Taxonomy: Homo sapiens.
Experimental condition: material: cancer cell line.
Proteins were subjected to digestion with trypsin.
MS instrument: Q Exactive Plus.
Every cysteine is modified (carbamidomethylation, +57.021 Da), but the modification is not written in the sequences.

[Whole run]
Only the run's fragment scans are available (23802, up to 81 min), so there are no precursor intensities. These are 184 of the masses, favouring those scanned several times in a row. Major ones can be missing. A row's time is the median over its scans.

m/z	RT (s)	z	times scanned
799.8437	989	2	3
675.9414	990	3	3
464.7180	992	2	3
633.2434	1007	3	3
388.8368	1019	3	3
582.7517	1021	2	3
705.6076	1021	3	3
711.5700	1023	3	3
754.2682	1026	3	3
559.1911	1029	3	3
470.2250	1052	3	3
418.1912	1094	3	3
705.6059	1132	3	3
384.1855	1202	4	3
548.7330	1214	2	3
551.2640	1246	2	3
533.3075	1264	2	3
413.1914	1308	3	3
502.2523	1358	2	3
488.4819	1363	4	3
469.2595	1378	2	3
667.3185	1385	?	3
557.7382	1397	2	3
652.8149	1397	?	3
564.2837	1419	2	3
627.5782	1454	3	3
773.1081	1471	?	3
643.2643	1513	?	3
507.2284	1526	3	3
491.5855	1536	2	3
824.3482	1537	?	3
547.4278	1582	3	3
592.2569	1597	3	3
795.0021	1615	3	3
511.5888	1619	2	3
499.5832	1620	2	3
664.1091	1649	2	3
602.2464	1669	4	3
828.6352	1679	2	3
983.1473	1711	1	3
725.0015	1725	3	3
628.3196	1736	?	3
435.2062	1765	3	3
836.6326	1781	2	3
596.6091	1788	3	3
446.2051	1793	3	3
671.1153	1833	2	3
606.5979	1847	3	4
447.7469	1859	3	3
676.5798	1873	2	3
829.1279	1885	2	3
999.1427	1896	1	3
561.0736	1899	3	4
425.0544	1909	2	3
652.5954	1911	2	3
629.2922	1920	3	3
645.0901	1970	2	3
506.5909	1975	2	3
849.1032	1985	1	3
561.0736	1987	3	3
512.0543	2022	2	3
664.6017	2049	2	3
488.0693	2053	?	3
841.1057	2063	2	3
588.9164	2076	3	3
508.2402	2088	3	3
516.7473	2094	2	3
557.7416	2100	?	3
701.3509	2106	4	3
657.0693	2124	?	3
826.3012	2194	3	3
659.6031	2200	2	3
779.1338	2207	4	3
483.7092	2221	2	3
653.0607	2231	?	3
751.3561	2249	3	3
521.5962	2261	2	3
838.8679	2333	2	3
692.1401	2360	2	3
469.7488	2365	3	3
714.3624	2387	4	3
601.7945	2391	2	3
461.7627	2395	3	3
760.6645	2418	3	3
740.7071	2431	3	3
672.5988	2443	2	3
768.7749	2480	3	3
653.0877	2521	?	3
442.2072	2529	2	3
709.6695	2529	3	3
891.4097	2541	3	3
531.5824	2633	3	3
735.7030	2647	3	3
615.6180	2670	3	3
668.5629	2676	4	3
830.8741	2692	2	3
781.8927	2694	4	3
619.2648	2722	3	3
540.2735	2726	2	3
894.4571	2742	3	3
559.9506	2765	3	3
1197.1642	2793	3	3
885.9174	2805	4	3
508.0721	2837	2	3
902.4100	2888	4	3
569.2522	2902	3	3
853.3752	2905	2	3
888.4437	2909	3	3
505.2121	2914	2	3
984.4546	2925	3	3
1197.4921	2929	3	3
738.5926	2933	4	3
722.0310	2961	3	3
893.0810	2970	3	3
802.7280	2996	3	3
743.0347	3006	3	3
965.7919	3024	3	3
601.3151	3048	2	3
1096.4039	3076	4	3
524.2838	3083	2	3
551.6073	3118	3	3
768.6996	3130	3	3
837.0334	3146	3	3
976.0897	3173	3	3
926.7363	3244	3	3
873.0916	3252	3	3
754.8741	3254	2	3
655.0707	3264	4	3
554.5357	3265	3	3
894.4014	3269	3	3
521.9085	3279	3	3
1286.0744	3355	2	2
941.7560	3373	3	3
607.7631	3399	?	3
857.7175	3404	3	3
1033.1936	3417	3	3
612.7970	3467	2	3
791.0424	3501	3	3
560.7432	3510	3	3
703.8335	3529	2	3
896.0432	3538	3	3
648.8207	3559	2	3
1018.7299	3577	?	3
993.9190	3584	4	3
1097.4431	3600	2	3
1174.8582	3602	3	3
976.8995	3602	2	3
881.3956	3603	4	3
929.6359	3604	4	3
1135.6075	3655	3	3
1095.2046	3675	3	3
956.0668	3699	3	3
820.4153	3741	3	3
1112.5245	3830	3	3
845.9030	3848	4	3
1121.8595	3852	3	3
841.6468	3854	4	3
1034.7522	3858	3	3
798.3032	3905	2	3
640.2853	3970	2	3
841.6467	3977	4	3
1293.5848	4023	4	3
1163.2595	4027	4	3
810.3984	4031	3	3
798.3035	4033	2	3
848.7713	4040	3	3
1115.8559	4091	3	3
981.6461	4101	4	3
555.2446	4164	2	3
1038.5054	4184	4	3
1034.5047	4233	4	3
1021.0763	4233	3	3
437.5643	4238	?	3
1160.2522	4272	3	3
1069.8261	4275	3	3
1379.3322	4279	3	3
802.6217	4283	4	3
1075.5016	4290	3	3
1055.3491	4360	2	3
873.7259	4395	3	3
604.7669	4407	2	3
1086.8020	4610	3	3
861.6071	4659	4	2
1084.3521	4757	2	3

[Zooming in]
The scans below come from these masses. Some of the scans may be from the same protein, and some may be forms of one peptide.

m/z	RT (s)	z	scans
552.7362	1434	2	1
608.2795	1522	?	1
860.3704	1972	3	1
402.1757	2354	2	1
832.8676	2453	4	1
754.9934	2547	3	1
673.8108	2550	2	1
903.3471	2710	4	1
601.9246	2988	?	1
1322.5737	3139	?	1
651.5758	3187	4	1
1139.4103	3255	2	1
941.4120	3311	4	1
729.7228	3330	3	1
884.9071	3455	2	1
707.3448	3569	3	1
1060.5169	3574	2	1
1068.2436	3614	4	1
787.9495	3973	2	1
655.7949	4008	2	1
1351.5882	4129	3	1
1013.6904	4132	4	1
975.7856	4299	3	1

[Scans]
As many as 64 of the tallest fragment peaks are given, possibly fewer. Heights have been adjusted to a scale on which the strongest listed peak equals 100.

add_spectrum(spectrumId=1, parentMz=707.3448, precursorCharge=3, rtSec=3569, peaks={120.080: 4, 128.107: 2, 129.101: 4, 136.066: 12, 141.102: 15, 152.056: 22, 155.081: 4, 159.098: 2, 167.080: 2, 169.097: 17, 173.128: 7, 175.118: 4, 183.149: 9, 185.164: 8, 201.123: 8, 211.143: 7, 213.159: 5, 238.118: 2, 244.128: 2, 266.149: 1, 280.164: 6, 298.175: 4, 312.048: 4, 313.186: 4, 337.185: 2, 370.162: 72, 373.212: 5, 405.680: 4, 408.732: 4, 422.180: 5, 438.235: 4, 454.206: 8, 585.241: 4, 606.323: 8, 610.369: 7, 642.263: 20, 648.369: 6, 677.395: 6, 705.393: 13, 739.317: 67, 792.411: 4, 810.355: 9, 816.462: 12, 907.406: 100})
Proposed sequence: VTPLPSLAS(ph)PAVPAPGYCSR, probability 0.85 or VTPLPS(ph)LASPAVPAPGYCSR, probability 0.05
Source protein: Holliday junction recognition protein (HJURP, Q8NCD3)
Labelled peaks for the first candidate:
PA-CO internal 141.102
PG internal 155.081
PA internal 169.097
a(2) 173.128
y(1) 175.118
PL-CO internal 183.149
b(2) 201.123
PL internal 211.143
PAP internal 266.149
b(3)-H2O 280.164
b(3) 298.175
y(6) 2+ 370.162
y(7) 2+ 405.680
y(3) 422.180
y(8) 2+ 454.206
y(4) 585.241
y(5) 642.263
y(6) 739.317
y(7) 810.355
y(8) 907.406

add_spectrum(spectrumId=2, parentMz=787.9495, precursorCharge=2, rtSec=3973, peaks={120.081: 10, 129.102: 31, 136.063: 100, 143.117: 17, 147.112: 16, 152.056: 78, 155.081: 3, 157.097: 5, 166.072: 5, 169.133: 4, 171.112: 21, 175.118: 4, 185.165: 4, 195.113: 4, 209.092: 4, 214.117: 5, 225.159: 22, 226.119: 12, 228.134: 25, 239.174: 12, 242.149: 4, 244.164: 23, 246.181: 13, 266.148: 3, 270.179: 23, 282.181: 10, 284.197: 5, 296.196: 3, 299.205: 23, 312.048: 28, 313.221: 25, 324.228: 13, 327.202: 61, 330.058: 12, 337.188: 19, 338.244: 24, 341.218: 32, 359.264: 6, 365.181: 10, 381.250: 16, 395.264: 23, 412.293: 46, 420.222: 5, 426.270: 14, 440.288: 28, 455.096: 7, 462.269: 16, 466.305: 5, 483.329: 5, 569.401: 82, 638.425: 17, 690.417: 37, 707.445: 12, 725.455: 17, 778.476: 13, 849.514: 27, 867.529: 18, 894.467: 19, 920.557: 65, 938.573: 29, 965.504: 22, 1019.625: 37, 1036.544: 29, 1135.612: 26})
Proposed sequence: VGIGLVAAASS(ph)PLLVK, probability 0.95
Source protein: Ski-like protein (SKIL, P12757)
Labelled peaks:
a(2) 129.102
y(1) 147.112
b(2) 157.097
AAA internal 214.117
GIG internal 228.134
VAA internal 242.149
y(2) 246.181
b(3) 270.179
IGL internal 284.197
a(4) 299.205
PLL internal 324.228
b(4) 327.202
GIGL internal 341.218
y(3) 359.264
a(5) 412.293
b(5) 440.288
y(5) 569.401
y(6)-H3PO4 638.425
y(7)-H3PO4 725.455
y(9)-H3PO4 867.529
y(8) 894.467
y(10)-H3PO4 938.573
y(9) 965.504
y(10) 1036.544
y(11) 1135.612

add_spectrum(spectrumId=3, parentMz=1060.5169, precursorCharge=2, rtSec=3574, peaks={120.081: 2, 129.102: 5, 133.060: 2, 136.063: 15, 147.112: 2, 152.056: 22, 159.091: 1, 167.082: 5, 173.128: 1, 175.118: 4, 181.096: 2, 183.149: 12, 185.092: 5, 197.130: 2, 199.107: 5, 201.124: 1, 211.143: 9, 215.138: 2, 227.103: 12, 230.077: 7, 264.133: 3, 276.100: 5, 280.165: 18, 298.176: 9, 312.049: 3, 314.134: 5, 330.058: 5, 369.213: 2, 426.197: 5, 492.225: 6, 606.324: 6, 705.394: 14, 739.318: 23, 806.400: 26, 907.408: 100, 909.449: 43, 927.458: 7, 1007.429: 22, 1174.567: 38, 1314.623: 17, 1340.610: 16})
Same neutral mass as scan 1, in a different charge state and at about the same time. Recurring here: scan 1's b(2), b(3), y(1), y(6) and y(8).
Proposed sequence: VTPLPSLAS(ph)PAVPAPGYCSR, probability 0.90
Source protein: Holliday junction recognition protein (HJURP, Q8NCD3)
Labelled peaks:
PS-H2O internal 167.082
a(2) 173.128
y(1) 175.118
TP-H2O internal 181.096
PL-CO internal 183.149
PS internal 185.092
VP internal 197.130
TP internal 199.107
b(2) 201.124
PL internal 211.143
b(3)-H2O 280.165
b(3) 298.176
PSLA internal 369.213
y(6) 739.318
y(16)-H3PO4 2+ 806.400
y(8) 907.408
y(11) 1174.567
y(13)-H3PO4 1314.623

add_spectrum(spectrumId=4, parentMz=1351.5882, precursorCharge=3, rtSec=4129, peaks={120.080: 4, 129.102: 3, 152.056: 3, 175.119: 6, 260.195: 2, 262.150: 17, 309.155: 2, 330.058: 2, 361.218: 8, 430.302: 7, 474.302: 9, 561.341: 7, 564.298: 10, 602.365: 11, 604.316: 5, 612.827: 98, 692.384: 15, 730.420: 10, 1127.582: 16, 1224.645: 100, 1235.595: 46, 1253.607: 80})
Proposed sequence: KFDS(ph)VAFGESQSEDEQFENDLETDPPNWQQLVSR with an M+1 precursor, probability 0.20 or KFDSVAFGES(ph)QSEDEQFENDLETDPPNWQQLVSR with an M+1 precursor, probability 0.15 or KFDSVAFGESQS(ph)EDEQFENDLETDPPNWQQLVSR with an M+1 precursor, probability 0.15 or KFDSVAFGESQSEDEQFENDLET(ph)DPPNWQQLVSR with an M+1 precursor, probability 0.10
Source protein: Rho guanine nucleotide exchange factor 12 (ARHGEF12, Q9NZN5), if the peptide is right
Labelled peaks for the first candidate:
F immonium 120.080
y(1) 175.119
y(2) 262.150
PPN internal 309.155
y(3) 361.218
y(4) 474.302
y(9) 2+ 564.298
y(5) 602.365
y(10)-NH3 2+ 604.316
y(10) 2+ 612.827
y(6) 730.420
y(10) 1224.645

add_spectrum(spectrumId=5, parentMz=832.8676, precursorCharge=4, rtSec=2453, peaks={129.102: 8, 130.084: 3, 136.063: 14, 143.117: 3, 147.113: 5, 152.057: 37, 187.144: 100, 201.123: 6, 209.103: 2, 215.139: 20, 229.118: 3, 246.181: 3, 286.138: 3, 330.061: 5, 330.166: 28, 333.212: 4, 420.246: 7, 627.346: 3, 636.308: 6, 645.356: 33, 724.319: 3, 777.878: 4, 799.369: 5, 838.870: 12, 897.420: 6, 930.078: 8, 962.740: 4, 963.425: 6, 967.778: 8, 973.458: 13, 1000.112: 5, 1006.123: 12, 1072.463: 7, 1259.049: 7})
Proposed sequence: TIDLGAAAHYTGDKAS(ph)PDQNASTHT(ph)PQSSVK, probability 0.65 or TIDLGAAAHYT(ph)GDKASPDQNASTHT(ph)PQSSVK, probability 0.10 or TIDLGAAAHYTGDKAS(ph)PDQNAS(ph)THTPQSSVK, probability 0.05
Source protein: Clathrin interactor 1 (CLINT1, Q14677), if the peptide is right
Labelled peaks for the first candidate:
y(1)-H2O 129.102
y(1)-NH3 130.084
y(1) 147.113
a(2) 187.144
ID-CO internal 201.123
AH internal 209.103
b(2) 215.139
ID internal 229.118
y(2) 246.181
DLG internal 286.138
b(3) 330.166
y(3) 333.212
y(4) 420.246
y(6)-H2O 627.346
y(6) 645.356
y(13)-NH3 2+ 724.319
b(16)-H3PO4 2+ 777.878
y(15) 2+ 838.870
y(27) 3+ 962.740
y(8) 963.425

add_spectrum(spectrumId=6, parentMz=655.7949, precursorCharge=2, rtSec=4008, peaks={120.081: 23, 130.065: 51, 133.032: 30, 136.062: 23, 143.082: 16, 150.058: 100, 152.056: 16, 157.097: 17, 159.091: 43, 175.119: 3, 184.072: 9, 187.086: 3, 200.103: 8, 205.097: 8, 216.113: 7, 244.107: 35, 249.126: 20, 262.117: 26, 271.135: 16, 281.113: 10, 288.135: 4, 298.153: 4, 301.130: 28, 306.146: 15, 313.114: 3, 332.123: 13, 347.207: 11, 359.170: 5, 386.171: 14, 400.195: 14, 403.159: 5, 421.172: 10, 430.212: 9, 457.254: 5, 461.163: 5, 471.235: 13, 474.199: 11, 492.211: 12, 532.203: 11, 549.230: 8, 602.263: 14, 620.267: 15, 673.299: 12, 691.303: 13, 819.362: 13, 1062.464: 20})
Proposed sequence: AAQDSFAAGWGVM, probability 0.99
Source protein: Enolase 1 (ENO1, P00924, Saccharomyces cerevisiae), a common contaminant
Labelled peaks:
F immonium 120.081
b(2) 143.082
y(1) 150.058
GV internal 157.097
W immonium 159.091
AQ internal 200.103
GW-CO internal 216.113
GW internal 244.107
y(2) 249.126
y(3)-H2O 288.135
GWG internal 301.130
y(3) 306.146
b(4) 386.171
GWGV internal 400.195
DSFA internal 421.172
b(6)-H2O 602.263
b(6) 620.267
b(7)-H2O 673.299
b(7) 691.303
b(9) 819.362
b(11) 1062.464

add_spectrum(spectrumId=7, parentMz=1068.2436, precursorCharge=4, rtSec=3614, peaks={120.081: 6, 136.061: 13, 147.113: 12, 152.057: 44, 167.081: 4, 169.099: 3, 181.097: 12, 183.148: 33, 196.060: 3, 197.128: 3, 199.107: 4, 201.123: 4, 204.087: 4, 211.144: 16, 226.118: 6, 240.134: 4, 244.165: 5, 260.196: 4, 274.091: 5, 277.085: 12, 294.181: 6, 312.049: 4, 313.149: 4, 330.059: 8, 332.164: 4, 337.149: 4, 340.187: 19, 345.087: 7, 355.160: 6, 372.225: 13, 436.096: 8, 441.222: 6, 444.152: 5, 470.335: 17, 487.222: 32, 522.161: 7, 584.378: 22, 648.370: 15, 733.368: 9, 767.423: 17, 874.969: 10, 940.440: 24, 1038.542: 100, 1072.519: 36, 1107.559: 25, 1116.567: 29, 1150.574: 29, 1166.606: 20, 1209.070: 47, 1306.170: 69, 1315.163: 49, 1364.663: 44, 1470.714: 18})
Proposed sequence: SSS(ph)PTSSLTQPIEM(ox)PTLSSS(ph)PTEERPTVGPGQQDNPLLK, probability 0.45 or SS(ph)SPTSSLTQPIEM(ox)PTLSSS(ph)PTEERPTVGPGQQDNPLLK, probability 0.10 or S(ph)SSPTSSLTQPIEM(ox)PTLSSS(ph)PTEERPTVGPGQQDNPLLK, probability 0.05 or SSSPTS(ph)SLTQPIEM(ox)PTLSSS(ph)PTEERPTVGPGQQDNPLLK, probability 0.05
Source protein: Lysine-specific demethylase 3B (KDM3B, Q7LBC6), if the peptide is right
Labelled peaks for the first candidate:
y(1) 147.113
y(2) 260.196
PIE internal 340.187
y(4) 470.335
PIEM(ox) internal 487.222
b(5)-H2O 522.161
y(5) 584.378
y(16) 2+ 874.969
y(19) 2+ 1038.542
y(21)-H3PO4 2+ 1116.567
y(11) 1166.606
y(22) 2+ 1209.070
y(25) 2+ 1364.663

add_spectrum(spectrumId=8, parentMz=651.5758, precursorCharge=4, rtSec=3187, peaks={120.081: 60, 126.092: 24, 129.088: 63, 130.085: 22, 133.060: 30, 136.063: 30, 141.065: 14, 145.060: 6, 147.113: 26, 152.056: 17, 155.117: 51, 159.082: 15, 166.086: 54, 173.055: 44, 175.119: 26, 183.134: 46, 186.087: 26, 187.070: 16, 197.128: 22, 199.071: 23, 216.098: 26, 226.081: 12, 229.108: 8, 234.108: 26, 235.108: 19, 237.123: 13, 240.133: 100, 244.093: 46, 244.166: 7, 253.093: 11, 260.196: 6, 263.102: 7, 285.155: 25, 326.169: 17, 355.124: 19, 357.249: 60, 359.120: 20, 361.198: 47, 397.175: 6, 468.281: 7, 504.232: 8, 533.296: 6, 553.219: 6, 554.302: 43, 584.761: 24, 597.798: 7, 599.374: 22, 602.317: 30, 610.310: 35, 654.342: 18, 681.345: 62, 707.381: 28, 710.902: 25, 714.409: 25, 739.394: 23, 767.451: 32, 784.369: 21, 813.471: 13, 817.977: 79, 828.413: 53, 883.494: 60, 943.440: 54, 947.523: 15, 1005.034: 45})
Proposed sequence: S(ph)LGEQDQMTLRPPEKVDLEPLK, probability 0.99
Source protein: Nestin (NES, P48681)
Labelled peaks:
y(1)-NH3 130.085
y(1) 147.113
b(3)-H3PO4 240.133
a(2) 253.093
y(2) 260.196
y(3) 357.249
y(4)-H2O 468.281
y(5) 599.374
y(12) 2+ 710.902
y(6) 714.409
y(13) 2+ 767.451
y(7) 813.471
y(14) 2+ 817.977
y(15) 2+ 883.494
y(16) 2+ 947.523
y(17) 2+ 1005.034

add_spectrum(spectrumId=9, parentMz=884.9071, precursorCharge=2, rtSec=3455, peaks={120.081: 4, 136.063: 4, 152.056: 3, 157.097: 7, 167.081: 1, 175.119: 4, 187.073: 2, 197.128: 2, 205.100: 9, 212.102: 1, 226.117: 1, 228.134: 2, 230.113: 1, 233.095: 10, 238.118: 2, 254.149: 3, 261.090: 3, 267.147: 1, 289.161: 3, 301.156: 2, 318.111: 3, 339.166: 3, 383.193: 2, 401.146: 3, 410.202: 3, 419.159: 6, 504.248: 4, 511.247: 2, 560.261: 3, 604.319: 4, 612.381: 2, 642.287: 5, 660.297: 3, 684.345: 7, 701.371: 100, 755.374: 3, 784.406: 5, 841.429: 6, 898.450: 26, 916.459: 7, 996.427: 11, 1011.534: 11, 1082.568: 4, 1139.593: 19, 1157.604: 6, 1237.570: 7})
Proposed sequence: TMEGIGAIGGT(ph)PPAFNR, probability 0.99
Source protein: Non-POU domain-containing octamer-binding protein (NONO, Q15233)
Labelled peaks:
F immonium 120.081
y(1) 175.119
a(2) 205.100
GIG internal 228.134
b(2) 233.095
ME internal 261.090
y(2) 289.161
MEG internal 318.111
b(4)-H2O 401.146
b(4) 419.159
y(5) 604.319
b(7)-H2O 642.287
b(7) 660.297
y(6)-NH3 684.345
y(6) 701.371
b(8)-H2O 755.374
y(7)-H3PO4 784.406
y(8)-H3PO4 841.429
y(9)-H3PO4 898.450
y(9) 996.427
y(10)-H3PO4 1011.534
y(11)-H3PO4 1082.568
y(12)-H3PO4 1139.593
y(12) 1237.570

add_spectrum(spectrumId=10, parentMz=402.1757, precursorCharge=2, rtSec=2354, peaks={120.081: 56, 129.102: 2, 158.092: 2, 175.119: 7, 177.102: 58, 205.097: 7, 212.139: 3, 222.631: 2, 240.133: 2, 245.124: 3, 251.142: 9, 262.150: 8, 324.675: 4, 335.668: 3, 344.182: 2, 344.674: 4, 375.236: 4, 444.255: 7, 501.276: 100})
Proposed sequence: no peptide assigned

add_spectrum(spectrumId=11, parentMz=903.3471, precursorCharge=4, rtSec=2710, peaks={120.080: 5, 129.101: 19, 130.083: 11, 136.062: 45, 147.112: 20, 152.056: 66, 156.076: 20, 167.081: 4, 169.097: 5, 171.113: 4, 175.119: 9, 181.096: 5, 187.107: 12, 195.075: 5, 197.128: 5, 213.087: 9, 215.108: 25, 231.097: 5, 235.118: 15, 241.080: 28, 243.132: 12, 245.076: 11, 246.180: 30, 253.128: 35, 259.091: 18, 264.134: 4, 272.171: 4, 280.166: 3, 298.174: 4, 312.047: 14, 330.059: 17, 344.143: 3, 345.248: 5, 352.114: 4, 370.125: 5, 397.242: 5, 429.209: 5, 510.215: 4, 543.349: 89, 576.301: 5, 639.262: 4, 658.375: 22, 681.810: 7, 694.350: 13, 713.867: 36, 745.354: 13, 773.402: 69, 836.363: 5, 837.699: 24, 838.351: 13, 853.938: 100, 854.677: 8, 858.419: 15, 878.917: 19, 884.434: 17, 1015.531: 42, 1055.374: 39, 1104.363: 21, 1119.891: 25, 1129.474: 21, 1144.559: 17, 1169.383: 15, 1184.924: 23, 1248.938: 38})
Proposed sequence: VDEEDSDEESHHDEMS(ph)EQEEELEDDPTVVK, probability 0.35 or VDEEDS(ph)DEESHHDEMSEQEEELEDDPTVVK, probability 0.30 or VDEEDSDEES(ph)HHDEMSEQEEELEDDPTVVK, probability 0.25
Source protein: Mitochondrial transcription rescue factor 1 (MTRES1, Q9P0P8)
Labelled peaks for the first candidate:
y(1)-H2O 129.101
y(1) 147.112
a(2) 187.107
y(2) 246.180
PTV-H2O internal 280.166
PTV internal 298.174
b(3) 344.143
y(3) 345.248
PTVV internal 397.242
y(5) 543.349
y(6) 658.375
y(7) 773.402
y(8)-H2O 884.434
y(9) 1015.531
y(10) 1144.559
b(19) 2+ 1169.383
b(20)-H3PO4 2+ 1184.924

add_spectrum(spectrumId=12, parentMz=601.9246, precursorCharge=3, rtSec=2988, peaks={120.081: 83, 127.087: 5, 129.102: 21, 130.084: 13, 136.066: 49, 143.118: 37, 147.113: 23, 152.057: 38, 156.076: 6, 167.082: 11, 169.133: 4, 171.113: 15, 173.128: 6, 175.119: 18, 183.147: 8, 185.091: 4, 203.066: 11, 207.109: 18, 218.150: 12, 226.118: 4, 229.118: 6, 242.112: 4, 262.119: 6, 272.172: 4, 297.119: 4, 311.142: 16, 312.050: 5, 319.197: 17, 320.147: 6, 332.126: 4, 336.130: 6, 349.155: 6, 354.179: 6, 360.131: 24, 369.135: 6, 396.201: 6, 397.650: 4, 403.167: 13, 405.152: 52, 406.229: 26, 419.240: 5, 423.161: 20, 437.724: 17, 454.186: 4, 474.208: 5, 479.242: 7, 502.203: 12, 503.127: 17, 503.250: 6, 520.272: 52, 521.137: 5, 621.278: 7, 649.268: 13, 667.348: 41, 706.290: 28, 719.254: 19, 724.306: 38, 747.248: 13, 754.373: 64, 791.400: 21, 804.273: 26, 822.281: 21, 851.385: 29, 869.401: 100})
Proposed sequence: ESHS(ph)PFGLDSFNSTAK, probability 0.70 or ES(ph)HSPFGLDSFNSTAK, probability 0.30
Source protein: Lysine-specific demethylase 3B (KDM3B, Q7LBC6)
Labelled peaks for the first candidate:
F immonium 120.081
y(1)-H2O 129.102
y(1)-NH3 130.084
GL-CO internal 143.118
y(1) 147.113
GL internal 171.113
DS internal 203.066
y(2) 218.150
LD internal 229.118
FN internal 262.119
y(3) 319.197
b(3)-H2O 336.130
y(4) 406.229
b(4)-H3PO4 423.161
b(4)-H2O 503.127
y(5)-NH3 503.250
y(5) 520.272
b(4) 521.137
b(7)-H3PO4 724.306
b(6)-H2O 747.248
y(7) 754.373
b(7)-H2O 804.273
b(7) 822.281
y(8)-H2O 851.385
y(8) 869.401

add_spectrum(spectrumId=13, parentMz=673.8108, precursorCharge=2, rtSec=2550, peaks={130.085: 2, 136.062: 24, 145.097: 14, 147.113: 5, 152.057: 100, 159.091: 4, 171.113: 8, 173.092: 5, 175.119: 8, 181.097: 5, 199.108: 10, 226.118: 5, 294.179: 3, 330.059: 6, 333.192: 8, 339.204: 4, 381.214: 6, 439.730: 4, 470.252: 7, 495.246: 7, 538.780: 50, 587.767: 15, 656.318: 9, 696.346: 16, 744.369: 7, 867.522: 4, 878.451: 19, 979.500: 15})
Proposed sequence: TAPTLS(ph)PEHWK, probability 0.99
Source protein: Chromosome alignment-maintaining phosphoprotein 1 (CHAMP1, Q96JM3)
Labelled peaks:
y(1)-NH3 130.085
a(2) 145.097
y(1) 147.113
W immonium 159.091
PT-CO internal 171.113
b(2) 173.092
PT-H2O internal 181.097
PT internal 199.108
y(2) 333.192
y(7)-H3PO4 2+ 439.730
y(3) 470.252
y(9)-H3PO4 2+ 538.780
y(9) 2+ 587.767
y(5) 696.346
y(7)-H3PO4 878.451
y(8)-H3PO4 979.500

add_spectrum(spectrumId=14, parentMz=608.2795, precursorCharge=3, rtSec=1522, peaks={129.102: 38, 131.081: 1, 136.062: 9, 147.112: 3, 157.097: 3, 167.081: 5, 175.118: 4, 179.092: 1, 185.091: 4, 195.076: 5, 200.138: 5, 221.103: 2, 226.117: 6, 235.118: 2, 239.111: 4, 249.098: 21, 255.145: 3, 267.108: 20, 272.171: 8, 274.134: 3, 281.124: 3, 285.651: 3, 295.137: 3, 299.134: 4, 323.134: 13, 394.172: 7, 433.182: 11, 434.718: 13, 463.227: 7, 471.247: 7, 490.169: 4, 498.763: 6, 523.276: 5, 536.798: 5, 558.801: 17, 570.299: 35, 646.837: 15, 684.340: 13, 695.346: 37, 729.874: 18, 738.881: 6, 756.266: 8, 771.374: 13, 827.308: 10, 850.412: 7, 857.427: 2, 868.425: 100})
Proposed sequence: (ac)-SHPS(ph)PQAKPSNPSNPR, probability 0.98
Source protein: Peptidyl-prolyl cis-trans isomerase D (PPID, Q08752)
Labelled peaks:
PS-CO internal 157.097
PS-H2O internal 167.081
y(1) 175.118
PS internal 185.091
AK internal 200.138
PQ internal 226.117
HP internal 235.118
a(2) 239.111
b(2)-H2O 249.098
y(2)-NH3 255.145
b(2) 267.108
y(2) 272.171
PSN-H2O internal 281.124
y(5) 2+ 285.651
PSN internal 299.134
b(4)-H3PO4 433.182
y(8) 2+ 434.718
PS(ph)PQ internal 490.169
y(9) 2+ 498.763
y(5) 570.299
y(12) 2+ 646.837
y(6) 684.340
y(14)-H3PO4 2+ 729.874
b(6) 756.266
y(7) 771.374
b(7) 827.308
y(8)-H2O 850.412
b(8)-H3PO4 857.427
y(8) 868.425

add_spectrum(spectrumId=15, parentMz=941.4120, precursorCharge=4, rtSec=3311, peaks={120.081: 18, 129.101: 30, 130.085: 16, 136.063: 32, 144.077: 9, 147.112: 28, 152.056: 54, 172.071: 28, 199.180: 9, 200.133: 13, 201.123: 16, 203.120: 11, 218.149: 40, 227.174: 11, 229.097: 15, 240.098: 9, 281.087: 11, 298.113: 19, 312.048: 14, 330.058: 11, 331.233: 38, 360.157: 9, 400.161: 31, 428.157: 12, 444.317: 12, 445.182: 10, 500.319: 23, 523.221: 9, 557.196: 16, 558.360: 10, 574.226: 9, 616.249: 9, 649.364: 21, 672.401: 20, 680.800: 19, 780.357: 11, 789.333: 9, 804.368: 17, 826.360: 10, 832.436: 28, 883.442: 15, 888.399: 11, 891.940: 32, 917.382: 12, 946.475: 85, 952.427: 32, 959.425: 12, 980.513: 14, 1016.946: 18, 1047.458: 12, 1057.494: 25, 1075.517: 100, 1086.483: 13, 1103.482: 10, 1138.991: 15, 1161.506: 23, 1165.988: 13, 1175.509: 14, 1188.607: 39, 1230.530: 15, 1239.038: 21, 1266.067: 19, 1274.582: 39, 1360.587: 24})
Proposed sequence: NGGS(ph)FEDDLSLGAEANHLHESDAQIENCNNILAK, probability 0.70 or NGGSFEDDLS(ph)LGAEANHLHESDAQIENCNNILAK, probability 0.15 or NGGSFEDDLSLGAEANHLHES(ph)DAQIENCNNILAK, probability 0.05
Source protein: Protein ITPRID2 (ITPRID2, P28290)
Labelled peaks for the first candidate:
F immonium 120.081
y(1)-H2O 129.101
y(1)-NH3 130.085
a(2) 144.077
y(1) 147.112
b(2) 172.071
IL-CO internal 199.180
y(2)-NH3 201.123
y(2) 218.149
IL internal 227.174
b(4)-H3PO4 298.113
y(3) 331.233
y(4) 444.317
b(5)-H3PO4 445.182
y(5) 558.360
b(6)-H3PO4 574.226
y(6) 672.401
y(7) 832.436
y(8) 946.475
y(9) 1075.517
y(10) 1188.607
b(24)-H3PO4 2+ 1239.038
y(23) 2+ 1274.582

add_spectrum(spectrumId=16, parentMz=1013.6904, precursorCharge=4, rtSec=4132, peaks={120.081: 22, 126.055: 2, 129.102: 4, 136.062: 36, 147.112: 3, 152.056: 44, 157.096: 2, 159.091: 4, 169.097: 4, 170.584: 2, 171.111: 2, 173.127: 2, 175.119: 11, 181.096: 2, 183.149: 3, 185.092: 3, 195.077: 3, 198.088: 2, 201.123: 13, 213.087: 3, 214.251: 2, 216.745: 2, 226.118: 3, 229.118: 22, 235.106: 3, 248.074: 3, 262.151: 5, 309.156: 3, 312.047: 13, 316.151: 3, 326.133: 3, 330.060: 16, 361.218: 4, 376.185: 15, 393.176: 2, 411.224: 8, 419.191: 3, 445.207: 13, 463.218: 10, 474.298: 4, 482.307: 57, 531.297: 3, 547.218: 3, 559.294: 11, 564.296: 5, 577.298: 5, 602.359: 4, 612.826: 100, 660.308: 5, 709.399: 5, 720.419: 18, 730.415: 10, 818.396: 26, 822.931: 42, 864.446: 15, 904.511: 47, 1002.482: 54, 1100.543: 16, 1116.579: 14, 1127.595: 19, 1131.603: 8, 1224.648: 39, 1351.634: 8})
Proposed sequence: KFDSVAFGES(ph)QSEDEQFENDLETDPPNWQQLVSR, probability 0.40 or KFDSVAFGESQS(ph)EDEQFENDLETDPPNWQQLVSR, probability 0.35 or KFDSVAFGESQSEDEQFENDLET(ph)DPPNWQQLVSR, probability 0.10
Source protein: Rho guanine nucleotide exchange factor 12 (ARHGEF12, Q9NZN5)
Labelled peaks for the first candidate:
F immonium 120.081
W immonium 159.091
y(1) 175.119
y(2) 262.151
PPN internal 309.156
y(3) 361.218
y(4) 474.298
b(5)-H2O 559.294
y(9) 2+ 564.296
b(5) 577.298
y(5) 602.359
y(10) 2+ 612.826
y(6) 730.415
y(9) 1127.595
y(10) 1224.648

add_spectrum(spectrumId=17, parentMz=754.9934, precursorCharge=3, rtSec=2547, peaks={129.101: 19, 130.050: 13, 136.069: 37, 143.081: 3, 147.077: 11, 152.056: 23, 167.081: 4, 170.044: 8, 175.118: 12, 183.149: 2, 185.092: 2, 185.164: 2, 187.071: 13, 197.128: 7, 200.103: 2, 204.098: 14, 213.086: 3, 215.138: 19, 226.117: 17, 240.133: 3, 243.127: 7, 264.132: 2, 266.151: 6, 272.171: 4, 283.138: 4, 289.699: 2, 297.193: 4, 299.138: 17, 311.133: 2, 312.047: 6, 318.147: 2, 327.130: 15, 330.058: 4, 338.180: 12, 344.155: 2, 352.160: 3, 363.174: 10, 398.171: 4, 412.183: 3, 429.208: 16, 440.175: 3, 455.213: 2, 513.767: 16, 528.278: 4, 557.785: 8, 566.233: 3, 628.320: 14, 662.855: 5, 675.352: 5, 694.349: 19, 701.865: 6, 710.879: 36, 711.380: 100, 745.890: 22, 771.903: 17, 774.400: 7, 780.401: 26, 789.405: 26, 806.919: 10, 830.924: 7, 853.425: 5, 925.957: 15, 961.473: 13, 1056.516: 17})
Proposed sequence: YYAQTS(ph)PQGMPQHPPAPQGQ, probability 0.75 or YYAQT(ph)SPQGMPQHPPAPQGQ, probability 0.15
Source protein: Far upstream element-binding protein 1 (FUBP1, Q96AE4)
Labelled peaks for the first candidate:
y(1)-NH3 130.050
y(1) 147.077
y(2)-NH3 187.071
y(2) 204.098
a(2) 299.138
b(2) 327.130
b(3) 398.171
y(4)-NH3 412.183
y(4) 429.208
y(7) 694.349
y(10) 1056.516

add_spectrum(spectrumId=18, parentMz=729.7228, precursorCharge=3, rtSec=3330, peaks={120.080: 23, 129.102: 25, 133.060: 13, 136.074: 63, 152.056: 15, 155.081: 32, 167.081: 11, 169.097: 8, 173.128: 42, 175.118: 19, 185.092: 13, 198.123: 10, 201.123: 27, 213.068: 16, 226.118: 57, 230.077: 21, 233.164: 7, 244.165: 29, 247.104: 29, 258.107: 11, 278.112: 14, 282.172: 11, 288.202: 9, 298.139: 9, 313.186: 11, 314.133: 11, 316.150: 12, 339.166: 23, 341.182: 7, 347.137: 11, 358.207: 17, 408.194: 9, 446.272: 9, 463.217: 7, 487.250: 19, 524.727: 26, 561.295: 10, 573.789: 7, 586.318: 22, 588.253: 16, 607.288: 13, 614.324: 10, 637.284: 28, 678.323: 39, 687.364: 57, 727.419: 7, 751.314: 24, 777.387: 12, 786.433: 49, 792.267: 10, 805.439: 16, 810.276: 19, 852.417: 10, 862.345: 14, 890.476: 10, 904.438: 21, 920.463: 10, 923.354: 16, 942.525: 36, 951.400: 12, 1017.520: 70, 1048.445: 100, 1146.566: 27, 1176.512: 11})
Proposed sequence: SIDFKPSEIEVGVVTVENPK, probability 0.99
Source protein: Proteasome subunit alpha type-6 (PSMA6, P60900)
Labelled peaks:
F immonium 120.080
y(1)-H2O 129.102
a(2) 173.128
b(2) 201.123
y(2) 244.165
b(3)-H2O 298.139
KPS internal 313.186
PSE internal 314.133
b(3) 316.150
y(3)-NH3 341.182
y(3) 358.207
b(4) 463.217
y(4) 487.250
b(10) 2+ 573.789
y(5) 586.318
y(6) 687.364
y(7) 786.433
b(8) 904.438
y(9) 942.525
b(9) 1017.520
b(10) 1146.566

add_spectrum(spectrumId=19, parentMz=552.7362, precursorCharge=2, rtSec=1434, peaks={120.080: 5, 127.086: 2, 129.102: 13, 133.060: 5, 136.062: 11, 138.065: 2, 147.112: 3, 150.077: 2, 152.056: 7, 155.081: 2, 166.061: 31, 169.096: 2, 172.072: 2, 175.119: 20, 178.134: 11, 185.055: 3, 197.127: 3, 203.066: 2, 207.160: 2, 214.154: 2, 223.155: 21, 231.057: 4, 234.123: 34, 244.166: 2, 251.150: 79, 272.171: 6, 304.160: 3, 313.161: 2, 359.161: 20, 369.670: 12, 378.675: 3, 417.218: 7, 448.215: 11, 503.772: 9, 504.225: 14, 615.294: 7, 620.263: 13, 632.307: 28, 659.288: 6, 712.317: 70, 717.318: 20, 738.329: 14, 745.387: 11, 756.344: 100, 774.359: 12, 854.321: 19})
Proposed sequence: LHPGTS(ph)CPR, probability 0.60 or LHPGT(ph)SCPR, probability 0.35
Source protein: RNA-binding protein MEX3B (MEX3B, Q6ZN04)
Labelled peaks for the first candidate:
y(1) 175.119
a(2) 223.155
b(2) 251.150
y(2) 272.171
y(7)-H3PO4 2+ 378.675
y(6)-H3PO4 659.288
y(7)-H3PO4 756.344
y(7) 854.321

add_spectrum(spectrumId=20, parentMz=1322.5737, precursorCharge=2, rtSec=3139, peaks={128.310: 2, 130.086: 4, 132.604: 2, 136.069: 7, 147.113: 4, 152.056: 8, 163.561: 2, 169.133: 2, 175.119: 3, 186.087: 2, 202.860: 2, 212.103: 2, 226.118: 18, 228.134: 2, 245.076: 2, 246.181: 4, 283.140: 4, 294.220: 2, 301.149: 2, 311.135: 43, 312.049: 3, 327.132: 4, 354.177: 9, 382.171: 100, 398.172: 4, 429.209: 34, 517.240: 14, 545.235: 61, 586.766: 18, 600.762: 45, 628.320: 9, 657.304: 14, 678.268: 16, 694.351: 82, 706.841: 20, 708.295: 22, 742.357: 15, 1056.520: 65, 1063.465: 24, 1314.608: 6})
Proposed sequence: (pyro)-QQAAYYAQTS(ph)PQGMPQHPPAPQGQ, probability 0.75 or (pyro)-QQAAYYAQT(ph)SPQGMPQHPPAPQGQ, probability 0.10
Source protein: Far upstream element-binding protein 1 (FUBP1, Q96AE4)
Labelled peaks for the first candidate:
y(2)-H2O 186.087
a(2) 212.103
PQ internal 226.118
a(3) 283.140
AQT internal 301.149
b(3) 311.135
YY internal 327.132
a(4) 354.177
b(4) 382.171
AYY internal 398.172
y(4) 429.209
a(5) 517.240
b(5) 545.235
PQHPPA internal 628.320
y(7) 694.351
b(6) 708.295
y(10) 1056.520

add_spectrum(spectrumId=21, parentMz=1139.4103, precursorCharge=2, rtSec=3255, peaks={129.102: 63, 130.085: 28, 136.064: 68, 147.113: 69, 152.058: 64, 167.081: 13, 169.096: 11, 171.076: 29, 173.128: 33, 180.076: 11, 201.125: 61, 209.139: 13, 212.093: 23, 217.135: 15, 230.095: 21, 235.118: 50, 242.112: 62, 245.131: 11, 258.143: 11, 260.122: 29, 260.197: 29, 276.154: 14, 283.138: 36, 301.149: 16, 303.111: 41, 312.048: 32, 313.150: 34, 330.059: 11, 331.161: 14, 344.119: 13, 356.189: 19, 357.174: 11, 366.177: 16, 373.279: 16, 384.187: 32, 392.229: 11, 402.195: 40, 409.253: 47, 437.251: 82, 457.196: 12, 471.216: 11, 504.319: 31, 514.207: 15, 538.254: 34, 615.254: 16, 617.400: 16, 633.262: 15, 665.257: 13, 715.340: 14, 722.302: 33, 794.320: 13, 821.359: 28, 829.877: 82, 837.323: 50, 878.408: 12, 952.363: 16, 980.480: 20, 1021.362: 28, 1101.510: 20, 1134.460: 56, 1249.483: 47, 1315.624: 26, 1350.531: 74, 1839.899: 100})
Proposed sequence: TSAAACAVT(ph)DLSDDS(ph)DFDEK, probability 0.75 or TSAAACAVTDLS(ph)DDS(ph)DFDEK, probability 0.20
Source protein: Something about silencing protein 10 (UTP3, Q9NQZ2)
Labelled peaks for the first candidate:
y(1)-H2O 129.102
y(1)-NH3 130.085
y(1) 147.113
b(2)-H2O 171.076
b(3)-H2O 242.112
y(2)-H2O 258.143
b(3) 260.122
y(2) 276.154
SAAA internal 301.149
AAC internal 303.111
b(4)-H2O 313.150
b(4) 331.161
b(5)-H2O 384.187
b(5) 402.195
y(4) 538.254
b(7)-H2O 615.254
b(7) 633.262
y(6)-H3PO4 722.302
y(7)-H3PO4 837.323

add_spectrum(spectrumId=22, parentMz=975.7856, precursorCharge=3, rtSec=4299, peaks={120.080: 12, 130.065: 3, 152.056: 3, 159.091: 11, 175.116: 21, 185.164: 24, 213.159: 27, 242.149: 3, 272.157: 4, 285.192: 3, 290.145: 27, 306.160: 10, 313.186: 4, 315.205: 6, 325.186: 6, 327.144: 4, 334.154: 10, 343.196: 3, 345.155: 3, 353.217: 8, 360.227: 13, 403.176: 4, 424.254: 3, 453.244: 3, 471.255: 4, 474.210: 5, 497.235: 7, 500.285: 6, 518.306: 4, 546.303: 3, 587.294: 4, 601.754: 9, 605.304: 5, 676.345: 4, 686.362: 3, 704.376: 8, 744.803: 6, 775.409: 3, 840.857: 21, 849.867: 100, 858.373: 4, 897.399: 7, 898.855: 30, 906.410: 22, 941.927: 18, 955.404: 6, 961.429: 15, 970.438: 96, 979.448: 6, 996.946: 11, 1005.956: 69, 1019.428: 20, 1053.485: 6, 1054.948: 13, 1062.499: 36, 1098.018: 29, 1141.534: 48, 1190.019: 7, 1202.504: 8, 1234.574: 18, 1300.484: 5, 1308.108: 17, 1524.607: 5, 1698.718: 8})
Proposed sequence: VIFWSALAGAIPLNGDS(ph)EEEANRDDR, probability 0.99
Source protein: Large subunit GTPase 1 homolog (LSG1, Q9H089)
Labelled peaks:
F immonium 120.080
W immonium 159.091
y(1) 175.116
a(2) 185.164
b(2) 213.159
LAG internal 242.149
y(2) 290.145
FW-CO internal 306.160
ALAG internal 313.186
PLN internal 325.186
WSA-H2O internal 327.144
FW internal 334.154
SALA internal 343.196
WSA internal 345.155
b(3) 360.227
PLNGD internal 497.235
b(4) 546.303
y(10)-H3PO4 2+ 601.754
b(6)-H2O 686.362
b(6) 704.376
y(13)-H3PO4 2+ 744.803
y(15)-H3PO4 2+ 849.867
y(7)-NH3 858.373
y(15) 2+ 898.855
y(16)-H3PO4 2+ 906.410
y(17)-H3PO4 2+ 941.927
y(16) 2+ 955.404
y(18)-H3PO4 2+ 970.438
y(19)-H3PO4 2+ 1005.956
y(18) 2+ 1019.428
y(19) 2+ 1054.948
y(20)-H3PO4 2+ 1062.499
y(21)-H3PO4 2+ 1098.018
y(22)-H3PO4 2+ 1141.534
y(10)-H3PO4 1202.504
y(23)-H3PO4 2+ 1234.574
y(10) 1300.484
y(24)-H3PO4 2+ 1308.108
y(15)-H3PO4 1698.718

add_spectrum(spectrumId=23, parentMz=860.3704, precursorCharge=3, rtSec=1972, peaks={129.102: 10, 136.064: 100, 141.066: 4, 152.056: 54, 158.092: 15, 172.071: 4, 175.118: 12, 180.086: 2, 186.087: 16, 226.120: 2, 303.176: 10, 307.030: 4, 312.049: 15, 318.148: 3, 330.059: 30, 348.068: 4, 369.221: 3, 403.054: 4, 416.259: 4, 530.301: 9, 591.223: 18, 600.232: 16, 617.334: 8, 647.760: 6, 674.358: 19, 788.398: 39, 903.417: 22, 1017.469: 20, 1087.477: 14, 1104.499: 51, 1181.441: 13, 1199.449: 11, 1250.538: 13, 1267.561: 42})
Proposed sequence: NASEDNHSENTLYSNDNGSNLQR, probability 0.99
Source protein: Serum response factor-binding protein 1 (SRFBP1, Q8NEF9)
Labelled peaks:
a(2) 158.092
NG internal 172.071
y(1) 175.118
b(2) 186.087
y(2) 303.176
y(3) 416.259
y(4) 530.301
b(11)-H2O 2+ 591.223
b(11) 2+ 600.232
y(5) 617.334
b(12)-H2O 2+ 647.760
y(6) 674.358
y(7) 788.398
y(8) 903.417
y(9) 1017.469
y(10)-NH3 1087.477
y(10) 1104.499
b(11)-H2O 1181.441
b(11) 1199.449
y(11)-NH3 1250.538
y(11) 1267.561

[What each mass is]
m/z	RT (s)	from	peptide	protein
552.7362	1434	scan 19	LHPGTS(ph)CPR (site uncertain)	MEX3B
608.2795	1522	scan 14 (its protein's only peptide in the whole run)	(ac)-SHPS(ph)PQAKPSNPSNPR	PPID (rests on one peptide)
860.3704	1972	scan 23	NASEDNHSENTLYSNDNGSNLQR	SRFBP1
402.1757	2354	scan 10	not assigned	-
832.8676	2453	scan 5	TIDLGAAAHYTGDKAS(ph)PDQNASTHT(ph)PQSSVK (uncertain)	CLINT1, if the peptide is right
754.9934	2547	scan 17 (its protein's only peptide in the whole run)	YYAQTS(ph)PQGMPQHPPAPQGQ (site uncertain)	FUBP1 (rests on one peptide)
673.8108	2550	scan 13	TAPTLS(ph)PEHWK	CHAMP1
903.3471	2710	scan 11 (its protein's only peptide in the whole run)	VDEEDSDEESHHDEMS(ph)EQEEELEDDPTVVK (site uncertain)	MTRES1 (rests on one peptide)
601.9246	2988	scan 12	ESHS(ph)PFGLDSFNSTAK (site uncertain)	KDM3B
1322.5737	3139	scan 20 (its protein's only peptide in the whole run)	(pyro)-QQAAYYAQTS(ph)PQGMPQHPPAPQGQ (site uncertain)	FUBP1 (rests on one peptide)
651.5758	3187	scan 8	S(ph)LGEQDQMTLRPPEKVDLEPLK	NES
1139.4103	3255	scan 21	TSAAACAVT(ph)DLSDDS(ph)DFDEK (site uncertain)	UTP3
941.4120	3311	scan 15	NGGS(ph)FEDDLSLGAEANHLHESDAQIENCNNILAK (site uncertain)	ITPRID2
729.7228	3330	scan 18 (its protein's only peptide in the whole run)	SIDFKPSEIEVGVVTVENPK	PSMA6 (rests on one peptide)
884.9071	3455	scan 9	TMEGIGAIGGT(ph)PPAFNR	NONO
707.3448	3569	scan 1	VTPLPSLAS(ph)PAVPAPGYCSR (site uncertain)	HJURP
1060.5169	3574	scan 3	VTPLPSLAS(ph)PAVPAPGYCSR	HJURP
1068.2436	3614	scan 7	SSS(ph)PTSSLTQPIEM(ox)PTLSSS(ph)PTEERPTVGPGQQDNPLLK (only a guess)	KDM3B, if the peptide is right
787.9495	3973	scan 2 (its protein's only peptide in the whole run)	VGIGLVAAASS(ph)PLLVK	SKIL (rests on one peptide)
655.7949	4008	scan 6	AAQDSFAAGWGVM	ENO1 of Saccharomyces cerevisiae, a contaminant
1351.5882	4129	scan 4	KFDS(ph)VAFGESQSEDEQFENDLETDPPNWQQLVSR with an M+1 precursor (only a guess)	ARHGEF12, if the peptide is right
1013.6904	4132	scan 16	KFDSVAFGES(ph)QSEDEQFENDLETDPPNWQQLVSR (site uncertain)	ARHGEF12
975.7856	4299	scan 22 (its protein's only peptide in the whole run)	VIFWSALAGAIPLNGDS(ph)EEEANRDDR	LSG1 (rests on one peptide)

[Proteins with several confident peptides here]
- Scans 17 and 20: 2 peptides of Far upstream element-binding protein 1 (FUBP1, Q96AE4). These scans cover residues 621-644 of its 644 residues.